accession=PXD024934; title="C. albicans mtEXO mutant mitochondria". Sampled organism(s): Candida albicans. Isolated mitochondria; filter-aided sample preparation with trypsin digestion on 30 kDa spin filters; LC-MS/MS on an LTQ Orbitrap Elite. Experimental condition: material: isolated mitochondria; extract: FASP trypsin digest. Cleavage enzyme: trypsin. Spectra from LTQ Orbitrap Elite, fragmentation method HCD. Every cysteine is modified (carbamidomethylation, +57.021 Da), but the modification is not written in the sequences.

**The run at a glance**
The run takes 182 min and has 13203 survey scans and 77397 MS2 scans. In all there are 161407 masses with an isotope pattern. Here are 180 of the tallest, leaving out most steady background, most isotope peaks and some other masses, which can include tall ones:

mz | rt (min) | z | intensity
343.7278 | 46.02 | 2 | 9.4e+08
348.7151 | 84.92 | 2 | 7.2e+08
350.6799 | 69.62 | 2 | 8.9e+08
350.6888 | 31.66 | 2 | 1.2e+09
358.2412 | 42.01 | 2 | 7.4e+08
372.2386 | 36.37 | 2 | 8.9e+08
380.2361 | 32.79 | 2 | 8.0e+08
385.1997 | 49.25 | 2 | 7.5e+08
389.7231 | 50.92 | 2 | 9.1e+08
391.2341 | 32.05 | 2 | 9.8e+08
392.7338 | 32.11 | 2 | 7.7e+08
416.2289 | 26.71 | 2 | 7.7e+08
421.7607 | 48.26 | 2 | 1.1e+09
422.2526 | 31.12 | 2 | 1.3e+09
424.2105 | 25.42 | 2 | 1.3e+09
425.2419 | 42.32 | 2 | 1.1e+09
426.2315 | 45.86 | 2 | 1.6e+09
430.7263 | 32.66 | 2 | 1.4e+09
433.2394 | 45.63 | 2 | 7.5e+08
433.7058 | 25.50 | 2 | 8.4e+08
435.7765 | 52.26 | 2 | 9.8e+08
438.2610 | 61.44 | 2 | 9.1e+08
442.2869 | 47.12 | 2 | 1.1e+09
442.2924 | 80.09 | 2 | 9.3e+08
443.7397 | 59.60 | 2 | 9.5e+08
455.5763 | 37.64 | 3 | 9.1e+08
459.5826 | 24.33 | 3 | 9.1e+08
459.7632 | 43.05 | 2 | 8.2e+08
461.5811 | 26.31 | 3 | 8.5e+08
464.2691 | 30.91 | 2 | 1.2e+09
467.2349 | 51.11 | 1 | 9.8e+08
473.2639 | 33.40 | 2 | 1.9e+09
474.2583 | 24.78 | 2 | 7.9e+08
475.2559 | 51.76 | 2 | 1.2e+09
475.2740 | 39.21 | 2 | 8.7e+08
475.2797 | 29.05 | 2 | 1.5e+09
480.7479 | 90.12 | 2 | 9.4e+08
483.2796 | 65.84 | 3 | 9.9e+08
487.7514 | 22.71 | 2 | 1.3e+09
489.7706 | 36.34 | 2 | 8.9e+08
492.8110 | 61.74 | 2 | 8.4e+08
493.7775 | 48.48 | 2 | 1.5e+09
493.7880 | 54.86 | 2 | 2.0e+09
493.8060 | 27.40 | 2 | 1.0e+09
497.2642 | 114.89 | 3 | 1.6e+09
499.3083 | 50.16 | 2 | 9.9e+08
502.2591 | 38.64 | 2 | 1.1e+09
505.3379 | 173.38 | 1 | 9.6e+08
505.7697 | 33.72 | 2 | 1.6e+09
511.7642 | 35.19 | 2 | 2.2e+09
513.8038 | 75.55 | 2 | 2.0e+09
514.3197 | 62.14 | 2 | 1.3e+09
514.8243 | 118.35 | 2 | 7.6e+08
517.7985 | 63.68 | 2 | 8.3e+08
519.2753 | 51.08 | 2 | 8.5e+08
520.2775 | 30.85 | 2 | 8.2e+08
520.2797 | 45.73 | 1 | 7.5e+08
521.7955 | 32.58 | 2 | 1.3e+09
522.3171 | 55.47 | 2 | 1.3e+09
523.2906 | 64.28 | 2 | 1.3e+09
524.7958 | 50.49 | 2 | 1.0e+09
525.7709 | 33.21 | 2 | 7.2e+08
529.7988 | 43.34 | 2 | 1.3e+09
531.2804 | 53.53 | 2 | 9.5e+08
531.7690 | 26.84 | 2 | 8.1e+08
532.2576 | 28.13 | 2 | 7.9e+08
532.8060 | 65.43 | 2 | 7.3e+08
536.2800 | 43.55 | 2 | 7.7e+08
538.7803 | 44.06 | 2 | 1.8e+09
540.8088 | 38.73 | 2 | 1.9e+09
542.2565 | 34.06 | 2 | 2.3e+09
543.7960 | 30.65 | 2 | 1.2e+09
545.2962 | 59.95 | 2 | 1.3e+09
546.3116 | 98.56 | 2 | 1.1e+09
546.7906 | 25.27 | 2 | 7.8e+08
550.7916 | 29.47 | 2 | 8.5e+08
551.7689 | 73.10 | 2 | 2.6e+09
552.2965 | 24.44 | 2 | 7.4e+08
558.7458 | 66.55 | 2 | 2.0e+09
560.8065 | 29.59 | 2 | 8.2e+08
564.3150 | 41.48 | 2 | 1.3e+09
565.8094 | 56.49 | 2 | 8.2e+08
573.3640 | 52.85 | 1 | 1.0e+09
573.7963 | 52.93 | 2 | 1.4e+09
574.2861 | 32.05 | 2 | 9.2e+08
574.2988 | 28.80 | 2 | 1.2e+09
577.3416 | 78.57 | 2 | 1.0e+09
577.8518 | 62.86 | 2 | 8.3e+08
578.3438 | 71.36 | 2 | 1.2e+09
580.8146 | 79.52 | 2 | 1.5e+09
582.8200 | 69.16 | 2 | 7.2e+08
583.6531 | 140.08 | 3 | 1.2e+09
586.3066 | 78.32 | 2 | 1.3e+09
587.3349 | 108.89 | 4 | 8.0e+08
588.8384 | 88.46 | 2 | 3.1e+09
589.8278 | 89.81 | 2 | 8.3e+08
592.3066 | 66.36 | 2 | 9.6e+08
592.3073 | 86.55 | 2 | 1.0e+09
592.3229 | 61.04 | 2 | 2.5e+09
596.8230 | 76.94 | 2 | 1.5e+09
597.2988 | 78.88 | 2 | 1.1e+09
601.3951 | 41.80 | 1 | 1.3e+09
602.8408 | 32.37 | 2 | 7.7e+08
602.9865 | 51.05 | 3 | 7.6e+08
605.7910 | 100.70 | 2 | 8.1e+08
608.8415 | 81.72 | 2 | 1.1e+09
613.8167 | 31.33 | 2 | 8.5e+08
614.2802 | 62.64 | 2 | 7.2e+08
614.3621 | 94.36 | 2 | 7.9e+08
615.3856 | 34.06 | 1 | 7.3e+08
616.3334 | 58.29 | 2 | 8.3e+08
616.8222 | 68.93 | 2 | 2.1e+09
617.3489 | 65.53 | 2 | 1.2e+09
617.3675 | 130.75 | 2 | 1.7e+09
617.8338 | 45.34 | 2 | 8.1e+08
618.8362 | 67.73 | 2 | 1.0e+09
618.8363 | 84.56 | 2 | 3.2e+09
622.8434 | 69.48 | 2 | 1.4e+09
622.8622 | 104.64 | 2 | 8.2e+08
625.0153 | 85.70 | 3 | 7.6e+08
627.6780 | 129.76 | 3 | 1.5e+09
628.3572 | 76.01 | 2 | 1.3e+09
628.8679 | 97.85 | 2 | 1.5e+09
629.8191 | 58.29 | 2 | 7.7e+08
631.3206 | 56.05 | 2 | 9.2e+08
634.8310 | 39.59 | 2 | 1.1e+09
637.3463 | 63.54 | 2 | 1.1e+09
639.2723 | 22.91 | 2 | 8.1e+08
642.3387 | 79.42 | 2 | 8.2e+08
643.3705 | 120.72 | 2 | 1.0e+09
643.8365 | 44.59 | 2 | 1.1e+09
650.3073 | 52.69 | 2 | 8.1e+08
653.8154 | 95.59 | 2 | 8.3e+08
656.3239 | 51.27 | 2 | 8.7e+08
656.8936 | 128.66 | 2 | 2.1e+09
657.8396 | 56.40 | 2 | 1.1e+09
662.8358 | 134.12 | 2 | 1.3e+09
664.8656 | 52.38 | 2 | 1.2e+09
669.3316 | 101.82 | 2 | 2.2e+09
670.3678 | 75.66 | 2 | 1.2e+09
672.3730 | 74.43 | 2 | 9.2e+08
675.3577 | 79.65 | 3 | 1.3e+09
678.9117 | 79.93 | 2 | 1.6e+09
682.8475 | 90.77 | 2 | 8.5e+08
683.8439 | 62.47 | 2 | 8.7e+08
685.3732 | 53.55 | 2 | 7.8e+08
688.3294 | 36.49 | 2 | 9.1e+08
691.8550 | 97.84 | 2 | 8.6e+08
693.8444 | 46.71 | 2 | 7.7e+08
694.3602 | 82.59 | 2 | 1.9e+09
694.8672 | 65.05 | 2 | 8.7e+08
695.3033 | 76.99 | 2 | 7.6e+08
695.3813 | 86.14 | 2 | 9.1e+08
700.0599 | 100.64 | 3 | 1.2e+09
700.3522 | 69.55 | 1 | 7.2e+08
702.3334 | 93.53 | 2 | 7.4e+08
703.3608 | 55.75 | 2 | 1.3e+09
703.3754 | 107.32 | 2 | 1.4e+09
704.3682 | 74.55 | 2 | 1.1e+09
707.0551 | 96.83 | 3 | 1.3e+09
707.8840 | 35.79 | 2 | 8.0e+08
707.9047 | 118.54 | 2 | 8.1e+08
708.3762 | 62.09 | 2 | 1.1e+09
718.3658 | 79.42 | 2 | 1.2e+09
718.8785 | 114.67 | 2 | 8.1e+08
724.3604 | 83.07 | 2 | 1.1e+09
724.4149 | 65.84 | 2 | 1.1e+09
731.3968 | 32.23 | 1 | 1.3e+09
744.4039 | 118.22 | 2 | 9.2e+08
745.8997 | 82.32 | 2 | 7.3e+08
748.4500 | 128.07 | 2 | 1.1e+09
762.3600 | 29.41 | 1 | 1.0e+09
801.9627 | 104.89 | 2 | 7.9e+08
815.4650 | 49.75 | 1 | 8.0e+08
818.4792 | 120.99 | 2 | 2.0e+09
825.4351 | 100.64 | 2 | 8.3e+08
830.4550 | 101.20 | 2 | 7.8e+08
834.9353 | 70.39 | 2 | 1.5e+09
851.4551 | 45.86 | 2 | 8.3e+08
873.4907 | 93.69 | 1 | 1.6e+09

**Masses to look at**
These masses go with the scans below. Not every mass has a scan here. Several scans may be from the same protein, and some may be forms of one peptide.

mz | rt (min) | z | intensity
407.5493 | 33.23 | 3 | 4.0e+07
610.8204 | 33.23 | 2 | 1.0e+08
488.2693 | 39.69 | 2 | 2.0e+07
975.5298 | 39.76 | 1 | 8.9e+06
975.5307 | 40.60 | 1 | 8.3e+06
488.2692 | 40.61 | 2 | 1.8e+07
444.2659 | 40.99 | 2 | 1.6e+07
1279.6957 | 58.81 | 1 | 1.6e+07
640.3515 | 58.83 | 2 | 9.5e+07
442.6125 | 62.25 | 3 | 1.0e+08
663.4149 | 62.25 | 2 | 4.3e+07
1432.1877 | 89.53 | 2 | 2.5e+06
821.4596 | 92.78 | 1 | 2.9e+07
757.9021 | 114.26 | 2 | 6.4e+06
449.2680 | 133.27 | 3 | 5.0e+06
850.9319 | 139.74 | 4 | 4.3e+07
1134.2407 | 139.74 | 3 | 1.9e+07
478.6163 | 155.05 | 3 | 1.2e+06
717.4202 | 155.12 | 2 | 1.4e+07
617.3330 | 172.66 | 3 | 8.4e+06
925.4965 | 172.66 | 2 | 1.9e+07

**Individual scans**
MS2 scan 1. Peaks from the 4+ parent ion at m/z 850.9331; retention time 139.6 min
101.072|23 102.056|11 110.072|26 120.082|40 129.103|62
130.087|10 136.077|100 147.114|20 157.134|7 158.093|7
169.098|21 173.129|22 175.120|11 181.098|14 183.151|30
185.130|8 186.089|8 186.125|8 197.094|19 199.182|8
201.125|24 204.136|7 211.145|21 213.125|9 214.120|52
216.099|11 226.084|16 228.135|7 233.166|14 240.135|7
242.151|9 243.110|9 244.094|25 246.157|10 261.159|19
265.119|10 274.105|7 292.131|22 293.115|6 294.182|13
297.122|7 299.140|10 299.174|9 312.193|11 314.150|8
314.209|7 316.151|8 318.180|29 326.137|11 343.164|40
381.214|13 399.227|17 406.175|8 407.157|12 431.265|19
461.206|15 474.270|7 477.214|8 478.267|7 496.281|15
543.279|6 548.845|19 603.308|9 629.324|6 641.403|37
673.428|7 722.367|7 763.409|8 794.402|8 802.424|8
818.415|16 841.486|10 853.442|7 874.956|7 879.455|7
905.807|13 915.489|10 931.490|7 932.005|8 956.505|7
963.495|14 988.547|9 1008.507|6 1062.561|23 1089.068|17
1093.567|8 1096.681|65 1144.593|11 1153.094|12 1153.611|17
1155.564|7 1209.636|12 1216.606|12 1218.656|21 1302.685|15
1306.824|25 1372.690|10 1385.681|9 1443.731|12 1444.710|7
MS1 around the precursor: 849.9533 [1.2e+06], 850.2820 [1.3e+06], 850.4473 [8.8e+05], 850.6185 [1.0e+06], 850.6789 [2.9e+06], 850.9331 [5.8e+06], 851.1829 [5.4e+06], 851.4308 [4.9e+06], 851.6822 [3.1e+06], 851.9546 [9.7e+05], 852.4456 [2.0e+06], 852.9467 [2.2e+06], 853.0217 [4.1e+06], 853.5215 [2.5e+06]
Candidate: VNEYYQNALQSDLLLHLYEHDAEPIIGNK at M+1
How sure: high
Other possibilities: VNEYYQN(+0.98)ALQSDLLLHLYEHDAEPIIGNK (very low)
Either deamidation, or the instrument picked a heavier isotope.
Source protein: Large ribosomal subunit protein uL5m (CAALFM_C207680WA, A0A1D8PHY2)
Fragment matches for the first candidate:
y1	147.114
y2	261.159
y3	318.180
y4	431.265
y6	641.403
y8	841.486
y9	956.505
y10	1093.567
y12	1385.681
y14^2+	818.415
y15^2+	874.956
y16^2+	931.490
y19^2+	1089.068
y20^2+	1153.094
y21^2+	1209.636
b2	214.120
b3	343.164
y1-H2O	129.103
y1-NH3	130.087
y20-NH3^2+	1144.593
b2-NH3	197.094
b3-NH3	326.137
a2	186.125
NAL internal	299.174
QNA internal	314.150
SDL internal	316.151
YQN internal	406.175
NEY internal	407.157
YQNA internal	477.214
Imm-Q	101.072
Imm-E	102.056
Imm-H	110.072
Imm-Y	136.077

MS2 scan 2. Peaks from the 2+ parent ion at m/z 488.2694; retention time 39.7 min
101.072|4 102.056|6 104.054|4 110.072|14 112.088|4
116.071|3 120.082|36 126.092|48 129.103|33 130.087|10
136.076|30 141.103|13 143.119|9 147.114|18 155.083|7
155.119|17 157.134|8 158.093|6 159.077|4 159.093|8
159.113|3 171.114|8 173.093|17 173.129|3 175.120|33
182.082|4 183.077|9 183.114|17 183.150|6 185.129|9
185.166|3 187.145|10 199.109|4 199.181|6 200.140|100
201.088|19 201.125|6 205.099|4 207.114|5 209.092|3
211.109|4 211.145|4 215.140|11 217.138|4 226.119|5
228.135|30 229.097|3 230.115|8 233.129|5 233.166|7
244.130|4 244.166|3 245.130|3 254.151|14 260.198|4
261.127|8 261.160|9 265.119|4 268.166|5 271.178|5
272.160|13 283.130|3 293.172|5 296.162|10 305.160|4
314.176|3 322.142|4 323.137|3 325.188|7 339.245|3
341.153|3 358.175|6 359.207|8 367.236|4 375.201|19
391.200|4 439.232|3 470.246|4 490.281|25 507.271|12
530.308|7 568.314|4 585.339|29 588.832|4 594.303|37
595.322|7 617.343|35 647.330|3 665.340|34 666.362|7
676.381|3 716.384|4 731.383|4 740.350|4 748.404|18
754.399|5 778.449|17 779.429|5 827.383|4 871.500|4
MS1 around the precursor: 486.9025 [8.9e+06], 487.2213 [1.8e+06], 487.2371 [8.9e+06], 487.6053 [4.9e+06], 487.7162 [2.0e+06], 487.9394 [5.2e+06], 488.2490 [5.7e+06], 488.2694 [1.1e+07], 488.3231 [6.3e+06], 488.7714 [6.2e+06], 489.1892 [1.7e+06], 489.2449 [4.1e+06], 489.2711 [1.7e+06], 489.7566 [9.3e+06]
Candidate: NIYPINNK
How sure: high
Source protein: Large ribosomal subunit protein uL5m (CAALFM_C207680WA, A0A1D8PHY2)
Fragment matches:
y1	147.114
y2	261.160
y3	375.201
y5	585.339
y5^2+	293.172
y6	748.404
b2	228.135
b3	391.200
y1-H2O	129.103
y1-NH3	130.087
y2-NH3	244.130
y3-NH3	358.175
y5-NH3	568.314
y6-NH3	731.383
b2-NH3	211.109
b4-H2O	470.246
a2	200.140
PIN internal	325.188
PINN internal	439.232
Imm-Y	136.076

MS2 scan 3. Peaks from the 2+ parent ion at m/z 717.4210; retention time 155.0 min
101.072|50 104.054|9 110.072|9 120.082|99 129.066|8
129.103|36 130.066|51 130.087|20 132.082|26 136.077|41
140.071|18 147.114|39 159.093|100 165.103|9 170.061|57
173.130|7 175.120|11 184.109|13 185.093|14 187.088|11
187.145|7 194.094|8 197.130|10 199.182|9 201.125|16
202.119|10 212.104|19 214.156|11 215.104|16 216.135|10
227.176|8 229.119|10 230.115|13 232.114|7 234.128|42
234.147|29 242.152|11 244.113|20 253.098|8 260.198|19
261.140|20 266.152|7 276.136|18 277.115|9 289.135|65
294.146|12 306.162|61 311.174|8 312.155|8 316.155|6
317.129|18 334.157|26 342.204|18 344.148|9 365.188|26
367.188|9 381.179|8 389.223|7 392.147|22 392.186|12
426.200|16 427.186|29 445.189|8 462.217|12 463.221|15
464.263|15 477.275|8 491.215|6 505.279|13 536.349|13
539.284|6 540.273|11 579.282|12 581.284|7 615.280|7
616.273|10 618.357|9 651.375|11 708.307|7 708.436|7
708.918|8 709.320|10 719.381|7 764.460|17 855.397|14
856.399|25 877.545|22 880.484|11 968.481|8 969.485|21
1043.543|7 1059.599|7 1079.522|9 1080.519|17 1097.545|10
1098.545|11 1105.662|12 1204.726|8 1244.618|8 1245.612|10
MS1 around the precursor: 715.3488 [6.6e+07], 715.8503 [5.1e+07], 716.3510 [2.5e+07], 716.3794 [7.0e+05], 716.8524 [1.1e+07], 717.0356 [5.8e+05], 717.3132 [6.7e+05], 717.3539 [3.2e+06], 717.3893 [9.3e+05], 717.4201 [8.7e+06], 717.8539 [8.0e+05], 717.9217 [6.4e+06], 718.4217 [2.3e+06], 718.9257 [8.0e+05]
Candidate: QTVDILIDYIIK
How sure: very high
Source protein: Increased recombination centers protein 22-1 (IRC22-1, Q59YF4) (or a close relative)
Fragment matches:
y1	147.114
y2	260.198
y4	536.349
y5	651.375
y6	764.460
y7	877.545
y9	1105.662
y10	1204.726
b2	230.115
y1-H2O	129.103
y1-NH3	130.087
b2-H2O	212.104
b3-H2O	311.174
b3-NH3	312.155
b4-H2O	426.200
b4-NH3	427.186
b5-H2O	539.284
b5-NH3	540.273
b8-H2O	880.484
b9-H2O	1043.543
a1	101.072
a2	202.119
TVD internal	316.155
DIL internal	342.204
IDY internal	392.186
Imm-Y	136.077

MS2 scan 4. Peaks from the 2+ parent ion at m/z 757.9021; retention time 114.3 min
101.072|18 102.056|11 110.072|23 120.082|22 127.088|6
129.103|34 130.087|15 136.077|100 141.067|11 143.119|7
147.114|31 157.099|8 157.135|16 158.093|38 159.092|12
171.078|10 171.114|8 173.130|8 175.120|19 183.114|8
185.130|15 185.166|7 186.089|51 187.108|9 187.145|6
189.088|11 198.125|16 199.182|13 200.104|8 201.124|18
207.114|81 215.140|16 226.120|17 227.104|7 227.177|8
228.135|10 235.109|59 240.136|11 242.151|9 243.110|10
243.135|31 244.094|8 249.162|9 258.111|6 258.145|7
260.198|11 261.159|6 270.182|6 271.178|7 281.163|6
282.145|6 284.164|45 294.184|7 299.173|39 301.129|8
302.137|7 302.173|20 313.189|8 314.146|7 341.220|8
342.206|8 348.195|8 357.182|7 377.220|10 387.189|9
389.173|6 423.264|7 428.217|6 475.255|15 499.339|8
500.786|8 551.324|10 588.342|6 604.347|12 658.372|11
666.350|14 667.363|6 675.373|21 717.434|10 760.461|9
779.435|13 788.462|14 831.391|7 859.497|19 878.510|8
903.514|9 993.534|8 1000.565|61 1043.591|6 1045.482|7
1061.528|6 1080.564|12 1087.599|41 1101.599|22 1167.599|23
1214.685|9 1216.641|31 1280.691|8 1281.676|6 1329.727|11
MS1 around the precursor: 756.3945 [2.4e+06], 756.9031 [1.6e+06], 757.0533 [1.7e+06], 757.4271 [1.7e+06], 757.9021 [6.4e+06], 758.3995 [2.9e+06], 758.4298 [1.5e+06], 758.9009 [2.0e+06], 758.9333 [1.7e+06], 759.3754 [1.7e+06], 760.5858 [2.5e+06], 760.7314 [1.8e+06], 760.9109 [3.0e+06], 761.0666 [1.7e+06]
Candidate: NALESPWLNITTR
How sure: high
Source protein: Large ribosomal subunit protein uL5m (CAALFM_C207680WA, A0A1D8PHY2)
Fragment matches:
y1	175.120
y3	377.220
y5	604.347
y6	717.434
y7	903.514
y8	1000.565
y8^2+	500.786
y9	1087.599
y10	1216.641
y11	1329.727
b2	186.089
b3	299.173
b4	428.217
b3-H2O	281.163
b3-NH3	282.145
a2	158.093
a3	271.178
LNI internal	341.220
Imm-E	102.056
Imm-W	159.092

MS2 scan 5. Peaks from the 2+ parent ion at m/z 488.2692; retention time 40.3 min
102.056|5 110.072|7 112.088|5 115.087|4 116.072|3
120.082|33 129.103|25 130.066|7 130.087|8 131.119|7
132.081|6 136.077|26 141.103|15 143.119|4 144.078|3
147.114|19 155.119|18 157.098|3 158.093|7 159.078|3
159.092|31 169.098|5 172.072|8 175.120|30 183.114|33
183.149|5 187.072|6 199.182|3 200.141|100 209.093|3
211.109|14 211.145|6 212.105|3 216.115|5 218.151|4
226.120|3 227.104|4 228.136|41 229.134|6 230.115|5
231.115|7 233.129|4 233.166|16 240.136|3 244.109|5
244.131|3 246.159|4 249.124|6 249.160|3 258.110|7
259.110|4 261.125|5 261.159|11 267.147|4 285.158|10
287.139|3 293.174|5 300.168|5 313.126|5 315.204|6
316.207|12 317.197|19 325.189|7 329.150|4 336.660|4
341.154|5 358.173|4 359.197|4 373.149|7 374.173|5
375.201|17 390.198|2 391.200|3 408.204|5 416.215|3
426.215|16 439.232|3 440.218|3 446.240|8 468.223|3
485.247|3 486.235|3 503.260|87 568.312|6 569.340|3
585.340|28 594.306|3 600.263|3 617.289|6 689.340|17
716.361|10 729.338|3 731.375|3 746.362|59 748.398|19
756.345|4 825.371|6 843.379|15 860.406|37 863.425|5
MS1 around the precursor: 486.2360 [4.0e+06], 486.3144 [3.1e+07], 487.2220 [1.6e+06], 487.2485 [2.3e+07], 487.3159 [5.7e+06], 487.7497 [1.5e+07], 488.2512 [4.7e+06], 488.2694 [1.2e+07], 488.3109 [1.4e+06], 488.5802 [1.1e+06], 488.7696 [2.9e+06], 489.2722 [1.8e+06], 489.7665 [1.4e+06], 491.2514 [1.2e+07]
The same precursor as scan 2. Recurring here: that scan's b2, b3, y1, y2, y3, y5, y5^2+ and y6.
Candidate: NIYPINNK
How sure: very high
Source protein: Large ribosomal subunit protein uL5m (CAALFM_C207680WA, A0A1D8PHY2)
Fragment matches:
y1	147.114
y2	261.159
y3	375.201
y5	585.340
y5^2+	293.174
y6	748.398
b2	228.136
b3	391.200
y1-H2O	129.103
y1-NH3	130.087
y2-NH3	244.131
y3-NH3	358.173
y5-NH3	568.312
y6-NH3	731.375
b2-NH3	211.109
b3-NH3	374.173
a2	200.141
PIN internal	325.189
PINN internal	439.232
Imm-Y	136.077
Likely co-fragmented peptide: INGWGEAAR, 2+, precursor 487.25. Ions: y1 175.120, y2 246.159, b3 285.158, y3 317.197, y4 446.240, y5 503.260, y6 689.340, y7 746.362, y8 860.406

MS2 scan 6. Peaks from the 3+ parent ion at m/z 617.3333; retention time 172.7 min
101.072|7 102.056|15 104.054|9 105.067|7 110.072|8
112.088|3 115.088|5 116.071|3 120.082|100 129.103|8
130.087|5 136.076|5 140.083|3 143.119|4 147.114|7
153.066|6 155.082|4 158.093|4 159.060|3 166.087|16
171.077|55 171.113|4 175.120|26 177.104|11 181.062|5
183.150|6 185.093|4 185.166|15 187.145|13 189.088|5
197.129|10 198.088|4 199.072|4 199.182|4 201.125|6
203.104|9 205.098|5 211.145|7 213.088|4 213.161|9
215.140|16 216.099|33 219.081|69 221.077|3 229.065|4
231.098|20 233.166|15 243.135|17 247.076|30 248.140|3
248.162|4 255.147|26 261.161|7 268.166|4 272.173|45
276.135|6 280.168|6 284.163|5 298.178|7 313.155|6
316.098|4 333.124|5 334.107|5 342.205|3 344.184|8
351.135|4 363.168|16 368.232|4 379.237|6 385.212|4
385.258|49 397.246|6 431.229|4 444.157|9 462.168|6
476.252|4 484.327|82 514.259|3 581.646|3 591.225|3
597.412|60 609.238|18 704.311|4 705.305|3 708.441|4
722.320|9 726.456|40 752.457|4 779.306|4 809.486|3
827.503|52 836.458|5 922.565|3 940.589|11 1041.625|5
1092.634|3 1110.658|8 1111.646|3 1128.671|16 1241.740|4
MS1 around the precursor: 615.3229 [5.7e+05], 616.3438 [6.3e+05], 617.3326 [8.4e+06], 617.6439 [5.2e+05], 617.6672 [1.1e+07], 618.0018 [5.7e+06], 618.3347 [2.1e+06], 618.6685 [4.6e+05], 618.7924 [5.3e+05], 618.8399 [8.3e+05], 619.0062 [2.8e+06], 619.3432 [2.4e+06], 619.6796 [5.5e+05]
Candidate: DMSQFISTLTELVLPR
How sure: very high
Source protein: Large ribosomal subunit protein uL5m (CAALFM_C207680WA, A0A1D8PHY2)
Fragment matches:
y1	175.120
y2	272.173
y3	385.258
y4	484.327
y5	597.412
y6	726.456
y7	827.503
y8	940.589
y10	1128.671
b2	247.076
b3	334.107
b4	462.168
b5	609.238
b6	722.320
y1-NH3	158.093
y2-NH3	255.147
y3-NH3	368.232
y6-H2O	708.441
y7-H2O	809.486
y10-H2O	1110.658
y10-NH3	1111.646
b2-H2O	229.065
b3-H2O	316.098
b4-H2O	444.157
b5-H2O	591.225
b6-H2O	704.311
a2	219.081
ST-H2O internal	171.077
LP-CO internal	183.150
LV-CO internal	185.166
TL-CO internal	187.145
ST internal	189.088
TL-H2O internal	197.129
SQ-H2O internal	198.088
IS internal	201.125
TE-CO internal	203.104
LP internal	211.145
TE-H2O internal	213.088
LV internal	213.161
TL internal	215.140
SQ internal	216.099
TE internal	231.098
FI-CO internal	233.166
EL internal	243.135
QF-CO internal	248.140
FI internal	261.161
QF internal	276.135
ELV internal	342.205
LTE internal	344.184
SQF internal	363.168
SQFI internal	476.252
Imm-Q	101.072
Imm-E	102.056
Imm-M	104.054
Imm-R-NH3	112.088
Imm-F	120.082

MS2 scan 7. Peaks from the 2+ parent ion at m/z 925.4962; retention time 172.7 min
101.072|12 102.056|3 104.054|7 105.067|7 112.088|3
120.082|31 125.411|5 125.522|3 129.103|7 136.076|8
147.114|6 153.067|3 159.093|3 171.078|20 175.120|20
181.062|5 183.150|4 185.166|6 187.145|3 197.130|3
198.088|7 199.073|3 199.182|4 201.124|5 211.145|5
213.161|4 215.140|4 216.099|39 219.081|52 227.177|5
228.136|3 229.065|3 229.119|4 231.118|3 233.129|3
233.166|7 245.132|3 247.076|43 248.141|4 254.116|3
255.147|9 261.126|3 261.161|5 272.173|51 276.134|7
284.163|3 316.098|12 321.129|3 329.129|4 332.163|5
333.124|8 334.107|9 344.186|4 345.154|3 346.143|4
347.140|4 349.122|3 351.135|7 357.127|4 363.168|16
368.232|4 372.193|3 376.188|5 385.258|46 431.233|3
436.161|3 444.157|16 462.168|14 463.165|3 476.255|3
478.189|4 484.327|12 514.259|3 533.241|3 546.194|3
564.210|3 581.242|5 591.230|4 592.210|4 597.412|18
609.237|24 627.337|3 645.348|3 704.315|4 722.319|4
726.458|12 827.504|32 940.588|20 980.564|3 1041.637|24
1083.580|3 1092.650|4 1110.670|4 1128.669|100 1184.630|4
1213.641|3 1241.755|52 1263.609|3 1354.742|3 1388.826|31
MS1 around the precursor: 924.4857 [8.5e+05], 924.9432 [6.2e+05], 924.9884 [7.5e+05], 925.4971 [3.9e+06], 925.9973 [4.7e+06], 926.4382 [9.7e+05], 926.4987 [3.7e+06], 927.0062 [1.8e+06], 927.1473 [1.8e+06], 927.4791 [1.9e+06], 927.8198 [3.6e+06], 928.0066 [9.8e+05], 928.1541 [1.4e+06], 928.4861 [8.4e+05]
The same neutral mass as scan 6, in a different charge state and at about the same time. Recurring here: that scan's y2, y3, y4, y5, y6, y7, y8 and y10.
Candidate: DMSQFISTLTELVLPR
How sure: very high
Source protein: Large ribosomal subunit protein uL5m (CAALFM_C207680WA, A0A1D8PHY2)
Fragment matches:
y1	175.120
y2	272.173
y3	385.258
y4	484.327
y5	597.412
y6	726.458
y7	827.504
y8	940.588
y9	1041.637
y10	1128.669
y11	1241.755
y12	1388.826
b2	247.076
b3	334.107
b4	462.168
b5	609.237
b6	722.319
y2-NH3	255.147
y3-NH3	368.232
b2-H2O	229.065
b3-H2O	316.098
b4-H2O	444.157
b5-H2O	591.230
b5-NH3	592.210
b6-H2O	704.315
a2	219.081
a5	581.242
LP-CO internal	183.150
LV-CO internal	185.166
TL-CO internal	187.145
TL-H2O internal	197.130
SQ-H2O internal	198.088
IS internal	201.124
LP internal	211.145
LV internal	213.161
TL internal	215.140
SQ internal	216.099
FI-CO internal	233.166
QF-CO internal	248.141
FI internal	261.161
QF internal	276.134
MSQ-H2O internal	329.129
LTE internal	344.186
MSQ internal	347.140
SQF internal	363.168
SQFI internal	476.255
Imm-Q	101.072
Imm-E	102.056
Imm-M	104.054
Imm-R-NH3	112.088
Imm-F	120.082

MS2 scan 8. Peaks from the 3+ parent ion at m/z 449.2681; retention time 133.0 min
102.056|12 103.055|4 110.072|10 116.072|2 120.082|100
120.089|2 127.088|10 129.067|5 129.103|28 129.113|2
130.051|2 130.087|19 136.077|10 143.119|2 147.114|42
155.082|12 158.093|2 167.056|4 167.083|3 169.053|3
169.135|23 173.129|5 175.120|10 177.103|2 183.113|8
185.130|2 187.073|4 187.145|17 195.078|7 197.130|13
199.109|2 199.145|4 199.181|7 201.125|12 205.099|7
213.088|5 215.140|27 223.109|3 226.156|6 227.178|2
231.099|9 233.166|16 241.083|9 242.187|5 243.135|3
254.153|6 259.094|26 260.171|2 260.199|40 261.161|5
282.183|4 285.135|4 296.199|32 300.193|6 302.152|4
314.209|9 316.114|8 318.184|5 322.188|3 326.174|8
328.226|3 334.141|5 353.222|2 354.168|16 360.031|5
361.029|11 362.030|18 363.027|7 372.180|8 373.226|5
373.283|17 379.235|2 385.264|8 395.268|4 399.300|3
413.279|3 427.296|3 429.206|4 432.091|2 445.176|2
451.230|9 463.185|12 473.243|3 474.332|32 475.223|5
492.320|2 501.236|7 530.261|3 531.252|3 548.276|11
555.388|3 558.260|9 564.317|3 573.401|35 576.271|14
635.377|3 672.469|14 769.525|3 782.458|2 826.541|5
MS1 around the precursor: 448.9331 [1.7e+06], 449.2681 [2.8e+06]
Candidate: EEIFGPVVTLIK at M+1
How sure: high
Source protein: Aldehyde dehydrogenase (NAD(P)(+)) (ALD5, A0A1D8PGT5)
Fragment matches:
y1	147.114
y2	260.199
y3	373.283
y3^2+	187.145
y4	474.332
y5	573.401
y6	672.469
y7	769.525
y7^2+	385.264
y8	826.541
b2	259.094
b3	372.180
b5	576.271
y1-H2O	129.103
y1-NH3	130.087
y2-H2O	242.187
y5-H2O	555.388
y6-NH3^2+	328.226
b2-H2O	241.083
b3-H2O	354.168
b4-H2O	501.236
b5-H2O	558.260
a1	102.056
a2	231.099
a5	548.276
GP-CO internal	127.088
GP internal	155.082
PV-CO internal	169.135
VT-CO internal	173.129
FG-CO internal	177.103
VT-H2O internal	183.113
PV internal	197.130
VV internal	199.145
LI-CO internal	199.181
VT internal	201.125
FG internal	205.099
TL internal	215.140
LI internal	227.178
IF-CO internal	233.166
EI internal	243.135
GPV internal	254.153
IF internal	261.161
VVT-H2O internal	282.183
PVV internal	296.199
VVT internal	300.193
FGP internal	302.152
VTL internal	314.209
IFG internal	318.184
GPVV internal	353.222
VVTL internal	413.279
VTLI internal	427.296
Imm-F	120.082

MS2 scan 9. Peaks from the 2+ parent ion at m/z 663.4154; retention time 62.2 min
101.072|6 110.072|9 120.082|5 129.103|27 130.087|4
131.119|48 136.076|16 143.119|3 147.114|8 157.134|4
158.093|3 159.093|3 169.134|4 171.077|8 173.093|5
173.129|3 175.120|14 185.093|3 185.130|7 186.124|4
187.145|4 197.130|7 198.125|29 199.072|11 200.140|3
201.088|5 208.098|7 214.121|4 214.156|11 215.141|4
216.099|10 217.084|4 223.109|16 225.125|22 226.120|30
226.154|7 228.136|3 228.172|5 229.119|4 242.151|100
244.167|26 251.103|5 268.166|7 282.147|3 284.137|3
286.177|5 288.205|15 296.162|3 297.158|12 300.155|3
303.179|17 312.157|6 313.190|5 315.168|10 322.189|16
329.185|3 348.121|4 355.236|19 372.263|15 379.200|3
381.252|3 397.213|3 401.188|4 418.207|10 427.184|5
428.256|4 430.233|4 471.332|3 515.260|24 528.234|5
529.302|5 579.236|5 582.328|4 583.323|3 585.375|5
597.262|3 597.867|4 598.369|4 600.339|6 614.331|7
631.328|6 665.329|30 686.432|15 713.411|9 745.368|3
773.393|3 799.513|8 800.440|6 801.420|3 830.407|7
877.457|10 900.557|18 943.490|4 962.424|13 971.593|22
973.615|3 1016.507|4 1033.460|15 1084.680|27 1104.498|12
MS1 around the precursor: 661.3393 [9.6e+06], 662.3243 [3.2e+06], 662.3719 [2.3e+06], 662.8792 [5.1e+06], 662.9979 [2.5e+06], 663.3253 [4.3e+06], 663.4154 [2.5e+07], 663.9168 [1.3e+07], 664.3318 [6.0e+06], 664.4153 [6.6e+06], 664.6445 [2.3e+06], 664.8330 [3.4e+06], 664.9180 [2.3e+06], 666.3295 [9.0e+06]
Candidate: LQLATITNVKPK
How sure: very high
Source protein: Large ribosomal subunit protein uL5m (CAALFM_C207680WA, A0A1D8PHY2)
Fragment matches:
y1	147.114
y2	244.167
y3	372.263
y4	471.332
y5	585.375
y7	799.513
y8	900.557
y9	971.593
y10	1084.680
b2	242.151
b3	355.236
y1-H2O	129.103
y1-NH3	130.087
y2-H2O	226.154
y11-H2O^2+	597.867
b2-NH3	225.125
a2	214.156
LAT-H2O internal	268.166
LAT internal	286.177
TNV-H2O internal	297.158
QLA internal	313.190
TNV internal	315.168
ITN internal	329.185
ITNV internal	428.256
TITN internal	430.233
Imm-Q	101.072
y11-H2O^2+ isotope	598.369

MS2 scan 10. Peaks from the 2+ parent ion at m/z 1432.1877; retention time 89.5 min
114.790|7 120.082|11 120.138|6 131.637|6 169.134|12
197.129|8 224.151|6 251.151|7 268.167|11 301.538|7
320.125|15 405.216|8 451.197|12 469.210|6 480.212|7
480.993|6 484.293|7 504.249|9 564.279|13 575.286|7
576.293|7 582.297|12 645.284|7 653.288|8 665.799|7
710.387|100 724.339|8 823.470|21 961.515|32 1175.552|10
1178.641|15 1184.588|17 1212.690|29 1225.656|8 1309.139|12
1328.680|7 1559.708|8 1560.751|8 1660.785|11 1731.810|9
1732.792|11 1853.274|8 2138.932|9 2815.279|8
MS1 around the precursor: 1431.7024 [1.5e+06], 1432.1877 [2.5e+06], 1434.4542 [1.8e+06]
Candidate: ASSPVASGPSTTSATGYDTN(+0.98)WIPESHLK at M+1
How sure: high
Other possibilities: ASSPVASGPSTTSATGYDTNWIPESHLK at M+2 (very low)
Either deamidation, or the instrument picked a heavier isotope.
Source protein: Increased recombination centers protein 22-1 (IRC22-1, Q59YF4)
Fragment matches for the first candidate:
y4	484.293
y6	710.387
y7	823.470
y13	1560.751
y15	1732.792
y22^2+	1175.552
y25^2+	1309.139
b7-H2O	582.297
PVA internal	268.167
PESH internal	451.197
PESHL internal	564.279

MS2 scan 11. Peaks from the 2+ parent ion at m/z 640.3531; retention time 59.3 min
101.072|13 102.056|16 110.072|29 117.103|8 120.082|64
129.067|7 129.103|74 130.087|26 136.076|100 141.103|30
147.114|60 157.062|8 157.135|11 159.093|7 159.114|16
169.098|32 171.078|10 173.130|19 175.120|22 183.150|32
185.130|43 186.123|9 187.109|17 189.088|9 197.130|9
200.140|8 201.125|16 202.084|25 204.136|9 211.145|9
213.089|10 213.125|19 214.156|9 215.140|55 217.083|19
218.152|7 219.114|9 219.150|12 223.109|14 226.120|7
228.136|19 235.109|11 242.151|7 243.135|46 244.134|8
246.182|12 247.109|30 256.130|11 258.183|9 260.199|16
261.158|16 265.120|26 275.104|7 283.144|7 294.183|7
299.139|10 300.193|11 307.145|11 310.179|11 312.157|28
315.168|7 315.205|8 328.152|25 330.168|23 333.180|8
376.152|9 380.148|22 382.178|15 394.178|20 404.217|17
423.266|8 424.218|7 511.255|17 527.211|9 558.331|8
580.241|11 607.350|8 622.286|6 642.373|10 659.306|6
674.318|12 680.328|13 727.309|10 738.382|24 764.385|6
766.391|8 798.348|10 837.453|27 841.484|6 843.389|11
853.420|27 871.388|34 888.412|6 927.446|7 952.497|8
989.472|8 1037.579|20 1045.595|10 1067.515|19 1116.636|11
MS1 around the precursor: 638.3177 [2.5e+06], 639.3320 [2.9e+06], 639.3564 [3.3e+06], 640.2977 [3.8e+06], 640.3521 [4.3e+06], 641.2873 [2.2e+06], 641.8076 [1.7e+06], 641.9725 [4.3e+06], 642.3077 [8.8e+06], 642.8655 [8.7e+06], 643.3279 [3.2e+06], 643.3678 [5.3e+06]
Candidate: LESIVVQSYNK
How sure: very high
Source protein: Large ribosomal subunit protein uL5m (CAALFM_C207680WA, A0A1D8PHY2)
Fragment matches:
y1	147.114
y2	261.158
y3	424.218
y4	511.255
y6	738.382
y7	837.453
y9	1037.579
b2	243.135
b3	330.168
y1-H2O	129.103
y1-NH3	130.087
y2-NH3	244.134
y5-NH3	622.286
b3-H2O	312.157
a2	215.140
SIV internal	300.193
VQS internal	315.168
Imm-Q	101.072
Imm-E	102.056
Imm-Y	136.076
Likely co-fragmented peptide: VSSYYFEAEGK, 2+, precursor 640.30. Ions: b2 187.109, y2 204.136, y3 333.180, y4 404.217, y6 680.328, y7 843.389

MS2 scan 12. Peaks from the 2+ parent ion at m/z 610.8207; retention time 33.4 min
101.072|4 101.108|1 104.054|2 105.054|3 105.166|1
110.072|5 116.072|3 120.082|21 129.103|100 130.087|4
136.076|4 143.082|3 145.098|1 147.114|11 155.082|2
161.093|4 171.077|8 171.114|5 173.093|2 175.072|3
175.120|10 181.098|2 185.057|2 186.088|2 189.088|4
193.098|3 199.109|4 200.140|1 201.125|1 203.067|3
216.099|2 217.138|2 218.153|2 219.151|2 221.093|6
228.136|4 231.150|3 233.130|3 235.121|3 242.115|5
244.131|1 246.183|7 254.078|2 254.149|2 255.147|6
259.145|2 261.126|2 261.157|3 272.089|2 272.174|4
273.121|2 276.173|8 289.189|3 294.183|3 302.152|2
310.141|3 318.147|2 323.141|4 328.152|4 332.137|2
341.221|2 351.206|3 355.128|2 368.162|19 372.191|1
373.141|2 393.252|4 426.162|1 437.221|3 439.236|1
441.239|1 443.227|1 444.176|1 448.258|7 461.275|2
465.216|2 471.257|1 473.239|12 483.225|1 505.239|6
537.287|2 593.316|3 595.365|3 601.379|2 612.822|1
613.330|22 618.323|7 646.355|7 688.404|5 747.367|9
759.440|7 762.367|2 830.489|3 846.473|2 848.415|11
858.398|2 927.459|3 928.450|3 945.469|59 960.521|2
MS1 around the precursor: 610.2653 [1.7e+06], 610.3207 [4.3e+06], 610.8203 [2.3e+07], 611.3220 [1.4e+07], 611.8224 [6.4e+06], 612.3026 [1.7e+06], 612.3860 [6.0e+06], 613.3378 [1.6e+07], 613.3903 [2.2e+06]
Candidate: FKPTEISQDR
How sure: very high
Source protein: Large ribosomal subunit protein uL5m (CAALFM_C207680WA, A0A1D8PHY2)
Fragment matches:
y1	175.120
y4	505.239
y5	618.323
y6	747.367
y7	848.415
y8	945.469
y8^2+	473.239
y9^2+	537.287
b2	276.173
y2-NH3	273.121
y8-H2O	927.459
y8-NH3	928.450
b2-NH3	259.145
PTE-H2O internal	310.141
PTE internal	328.152
PTEI internal	441.239
Imm-Q	101.072
Imm-K	101.108
Imm-F	120.082
Likely co-fragmented peptide: STANSIGQSLNK, 2+, precursor 610.32. Ions: y1 147.114, b2 189.088, y2 261.157, y4 461.275, y6 646.355, y7 759.440, y8 846.473, y9 960.521

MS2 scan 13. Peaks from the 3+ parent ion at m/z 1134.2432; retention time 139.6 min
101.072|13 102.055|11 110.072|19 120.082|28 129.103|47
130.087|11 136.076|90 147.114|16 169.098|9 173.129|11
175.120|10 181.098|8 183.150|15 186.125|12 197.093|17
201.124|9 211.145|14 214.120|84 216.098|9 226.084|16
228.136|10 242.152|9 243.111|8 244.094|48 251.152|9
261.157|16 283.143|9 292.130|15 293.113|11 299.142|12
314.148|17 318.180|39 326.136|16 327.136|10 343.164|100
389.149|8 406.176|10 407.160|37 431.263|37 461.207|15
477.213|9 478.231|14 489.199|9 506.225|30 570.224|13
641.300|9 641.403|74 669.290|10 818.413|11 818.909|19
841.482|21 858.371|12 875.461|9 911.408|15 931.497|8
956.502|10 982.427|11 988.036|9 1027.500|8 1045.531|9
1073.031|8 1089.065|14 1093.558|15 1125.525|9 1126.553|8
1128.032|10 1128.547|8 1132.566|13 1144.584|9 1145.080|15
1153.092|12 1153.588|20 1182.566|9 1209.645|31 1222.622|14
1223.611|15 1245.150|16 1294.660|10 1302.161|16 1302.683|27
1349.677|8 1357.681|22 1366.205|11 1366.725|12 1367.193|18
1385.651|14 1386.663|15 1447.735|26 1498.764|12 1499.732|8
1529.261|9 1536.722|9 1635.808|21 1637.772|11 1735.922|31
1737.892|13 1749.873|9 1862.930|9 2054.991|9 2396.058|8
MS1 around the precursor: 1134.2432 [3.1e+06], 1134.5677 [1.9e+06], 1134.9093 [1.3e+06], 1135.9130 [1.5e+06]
Candidate: VNEYYQNALQSDLLLHLYEHDAEPIIGNK at M+1
How sure: very high
Source protein: Large ribosomal subunit protein uL5m (CAALFM_C207680WA, A0A1D8PHY2)
Fragment matches:
y1	147.114
y2	261.157
y3	318.180
y4	431.263
y6	641.403
y8	841.482
y9	956.502
y10	1093.558
y11	1222.622
y12	1385.651
y13	1498.764
y14	1635.808
y14^2+	818.413
y16^2+	931.497
y17^2+	988.036
y18^2+	1045.531
y19^2+	1089.065
y20^2+	1153.092
y21^2+	1209.645
y22^2+	1245.150
y23^2+	1302.161
y24^2+	1366.205
y25^2+	1447.735
y26^2+	1529.261
b2	214.120
b3	343.164
b4	506.225
b5	669.290
b8	982.427
y1-H2O	129.103
y1-NH3	130.087
y20-NH3^2+	1144.584
y24-NH3^2+	1357.681
b2-NH3	197.093
b3-NH3	326.136
b4-NH3	489.199
b19-H2O^2+	1145.080
a2	186.125
a4	478.231
PI-CO internal	183.150
PI internal	211.145
QS internal	216.098
NE-H2O internal	226.084
LQ internal	242.152
QN internal	243.111
NE internal	244.094
LH internal	251.152
YQ internal	292.130
EY internal	293.113
YY-CO internal	299.142
QNA internal	314.148
YY internal	327.136
YQNA internal	477.213
NEYY internal	570.224
Imm-Q	101.072
Imm-E	102.055
Imm-H	110.072
Imm-Y	136.076
y14^2+ isotope	818.909
y20^2+ isotope	1153.588
y12 isotope	1386.663

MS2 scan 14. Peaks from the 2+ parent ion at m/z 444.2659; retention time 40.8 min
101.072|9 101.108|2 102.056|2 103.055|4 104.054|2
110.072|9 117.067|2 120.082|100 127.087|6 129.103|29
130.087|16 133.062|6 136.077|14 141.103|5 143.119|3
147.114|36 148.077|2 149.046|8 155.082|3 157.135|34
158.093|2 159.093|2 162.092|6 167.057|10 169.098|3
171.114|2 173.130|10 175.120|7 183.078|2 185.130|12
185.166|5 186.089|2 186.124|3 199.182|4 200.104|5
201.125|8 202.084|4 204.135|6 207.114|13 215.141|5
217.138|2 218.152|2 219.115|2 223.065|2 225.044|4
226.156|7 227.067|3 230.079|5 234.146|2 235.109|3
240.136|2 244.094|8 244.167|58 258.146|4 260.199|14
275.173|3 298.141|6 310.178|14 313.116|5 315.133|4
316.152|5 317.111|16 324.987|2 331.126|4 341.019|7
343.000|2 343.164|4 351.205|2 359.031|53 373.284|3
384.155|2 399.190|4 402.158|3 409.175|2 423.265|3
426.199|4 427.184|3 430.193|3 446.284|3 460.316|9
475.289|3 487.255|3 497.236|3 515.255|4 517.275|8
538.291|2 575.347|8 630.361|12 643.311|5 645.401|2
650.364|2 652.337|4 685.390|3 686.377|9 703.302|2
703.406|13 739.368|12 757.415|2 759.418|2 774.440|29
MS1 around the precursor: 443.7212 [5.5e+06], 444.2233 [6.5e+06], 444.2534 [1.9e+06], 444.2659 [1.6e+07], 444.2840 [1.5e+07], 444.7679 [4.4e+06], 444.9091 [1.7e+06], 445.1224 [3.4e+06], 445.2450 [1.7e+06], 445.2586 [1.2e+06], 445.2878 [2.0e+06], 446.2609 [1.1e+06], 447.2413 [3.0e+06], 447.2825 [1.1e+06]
Candidate: IAQDSLIK
How sure: very high
Source protein: Increased recombination centers protein 22-1 (IRC22-1, Q59YF4) (or a close relative)
Fragment matches:
y1	147.114
y2	260.199
y3	373.284
y4	460.316
y5	575.347
y6	703.406
y7	774.440
b2	185.130
y1-H2O	129.103
y1-NH3	130.087
y6-H2O	685.390
y6-NH3	686.377
y7-NH3	757.415
b5-H2O	497.236
a2	157.135
DSL-H2O internal	298.141
QDS-H2O internal	313.116
AQD internal	315.133
DSL internal	316.152
QDS internal	331.126
Imm-Q	101.072
Imm-K	101.108

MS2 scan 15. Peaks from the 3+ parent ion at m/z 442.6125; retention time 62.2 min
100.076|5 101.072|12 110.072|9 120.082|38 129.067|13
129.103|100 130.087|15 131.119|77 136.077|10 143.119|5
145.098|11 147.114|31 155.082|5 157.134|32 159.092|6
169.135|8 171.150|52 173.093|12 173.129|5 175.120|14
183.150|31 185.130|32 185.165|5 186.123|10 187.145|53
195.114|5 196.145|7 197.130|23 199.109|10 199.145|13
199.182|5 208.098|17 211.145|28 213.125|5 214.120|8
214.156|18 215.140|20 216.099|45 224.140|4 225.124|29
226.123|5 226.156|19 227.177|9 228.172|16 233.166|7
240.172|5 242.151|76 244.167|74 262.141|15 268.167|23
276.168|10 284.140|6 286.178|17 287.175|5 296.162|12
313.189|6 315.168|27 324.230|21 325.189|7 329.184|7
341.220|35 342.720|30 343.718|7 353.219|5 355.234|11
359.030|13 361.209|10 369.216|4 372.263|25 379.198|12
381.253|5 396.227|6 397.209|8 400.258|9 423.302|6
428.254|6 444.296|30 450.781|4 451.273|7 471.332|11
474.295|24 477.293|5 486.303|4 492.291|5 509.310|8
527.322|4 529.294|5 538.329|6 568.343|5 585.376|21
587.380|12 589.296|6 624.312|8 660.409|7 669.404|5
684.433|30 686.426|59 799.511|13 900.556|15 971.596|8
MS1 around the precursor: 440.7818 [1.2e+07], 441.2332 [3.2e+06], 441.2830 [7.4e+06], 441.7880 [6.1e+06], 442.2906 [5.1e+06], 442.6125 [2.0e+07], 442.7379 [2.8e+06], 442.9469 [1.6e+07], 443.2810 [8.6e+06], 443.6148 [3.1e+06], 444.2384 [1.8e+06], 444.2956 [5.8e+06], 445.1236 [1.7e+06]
Same neutral mass as scan 9, in a different charge state and at about the same time. The peaks in common include that scan's y1, y2, y3, y4, y5, y7, y8 and y9.
Candidate: LQLATITNVKPK
How sure: very high
Source protein: Large ribosomal subunit protein uL5m (CAALFM_C207680WA, A0A1D8PHY2)
Fragment matches:
y1	147.114
y2	244.167
y3	372.263
y4	471.332
y5	585.376
y6	686.426
y6^2+	343.718
y7	799.511
y7^2+	400.258
y8	900.556
y8^2+	450.781
y9	971.596
y9^2+	486.303
b2	242.151
b3	355.234
b5	527.322
y1-H2O	129.103
y1-NH3	130.087
y2-H2O	226.156
y5-NH3	568.343
y9-H2O^2+	477.293
b2-H2O	224.140
b2-NH3	225.124
b5-H2O	509.310
a2	214.156
LAT-H2O internal	268.167
LAT internal	286.178
QLA internal	313.189
TNV internal	315.168
ITN internal	329.184
ITNV internal	428.254
Imm-Q	101.072
Likely co-fragmented peptide: VVPILVDK, 2+, precursor 441.79. Ions: b2 199.145, y2 262.141, y3 361.209, y4 474.295, y5 587.380, y6 684.433

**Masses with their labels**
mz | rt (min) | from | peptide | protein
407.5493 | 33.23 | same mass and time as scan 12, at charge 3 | FKPTEISQDR | Large ribosomal subunit protein uL5m (A0A1D8PHY2)
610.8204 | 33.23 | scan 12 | FKPTEISQDR | Large ribosomal subunit protein uL5m (A0A1D8PHY2)
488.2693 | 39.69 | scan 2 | NIYPINNK | Large ribosomal subunit protein uL5m (A0A1D8PHY2)
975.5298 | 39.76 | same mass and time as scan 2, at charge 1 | NIYPINNK | Large ribosomal subunit protein uL5m (A0A1D8PHY2)
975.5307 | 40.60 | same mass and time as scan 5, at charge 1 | NIYPINNK | Large ribosomal subunit protein uL5m (A0A1D8PHY2)
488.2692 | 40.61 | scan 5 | NIYPINNK | Large ribosomal subunit protein uL5m (A0A1D8PHY2)
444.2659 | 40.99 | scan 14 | IAQDSLIK | IRC22-1 (or a close relative)
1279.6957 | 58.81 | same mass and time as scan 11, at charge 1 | LESIVVQSYNK | Large ribosomal subunit protein uL5m (A0A1D8PHY2)
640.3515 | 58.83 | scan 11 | LESIVVQSYNK | Large ribosomal subunit protein uL5m (A0A1D8PHY2)
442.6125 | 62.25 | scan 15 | LQLATITNVKPK | Large ribosomal subunit protein uL5m (A0A1D8PHY2)
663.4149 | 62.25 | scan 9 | LQLATITNVKPK | Large ribosomal subunit protein uL5m (A0A1D8PHY2)
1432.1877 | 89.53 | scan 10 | ASSPVASGPSTTSATGYDTN(+0.98)WIPESHLK at M+1 | IRC22-1
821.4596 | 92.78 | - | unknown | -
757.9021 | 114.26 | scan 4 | NALESPWLNITTR | Large ribosomal subunit protein uL5m (A0A1D8PHY2)
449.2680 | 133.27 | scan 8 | EEIFGPVVTLIK at M+1 | ALD5
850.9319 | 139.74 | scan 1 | VNEYYQNALQSDLLLHLYEHDAEPIIGNK at M+1 | Large ribosomal subunit protein uL5m (A0A1D8PHY2)
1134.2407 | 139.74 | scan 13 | VNEYYQNALQSDLLLHLYEHDAEPIIGNK at M+1 | Large ribosomal subunit protein uL5m (A0A1D8PHY2)
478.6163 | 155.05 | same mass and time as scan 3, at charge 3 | QTVDILIDYIIK | IRC22-1 (or a close relative)
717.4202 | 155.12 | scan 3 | QTVDILIDYIIK | IRC22-1 (or a close relative)
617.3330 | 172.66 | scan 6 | DMSQFISTLTELVLPR | Large ribosomal subunit protein uL5m (A0A1D8PHY2)
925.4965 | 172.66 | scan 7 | DMSQFISTLTELVLPR | Large ribosomal subunit protein uL5m (A0A1D8PHY2)

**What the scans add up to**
- Scans 1, 2, 4, 5, 6, 7, 9, 11, 12, 13 and 15: 7 peptides of Large ribosomal subunit protein uL5m (CAALFM_C207680WA, A0A1D8PHY2). These scans cover residues 56-94, 122-129, 134-169 and 198-213 of its 287 residues.
- Scans 3, 10 and 14: 3 peptides of Increased recombination centers protein 22-1 (IRC22-1, Q59YF4). These scans cover residues 27-38, 131-138 and 204-231 of its 239 residues. 2 of the peptides could also come from a close relative.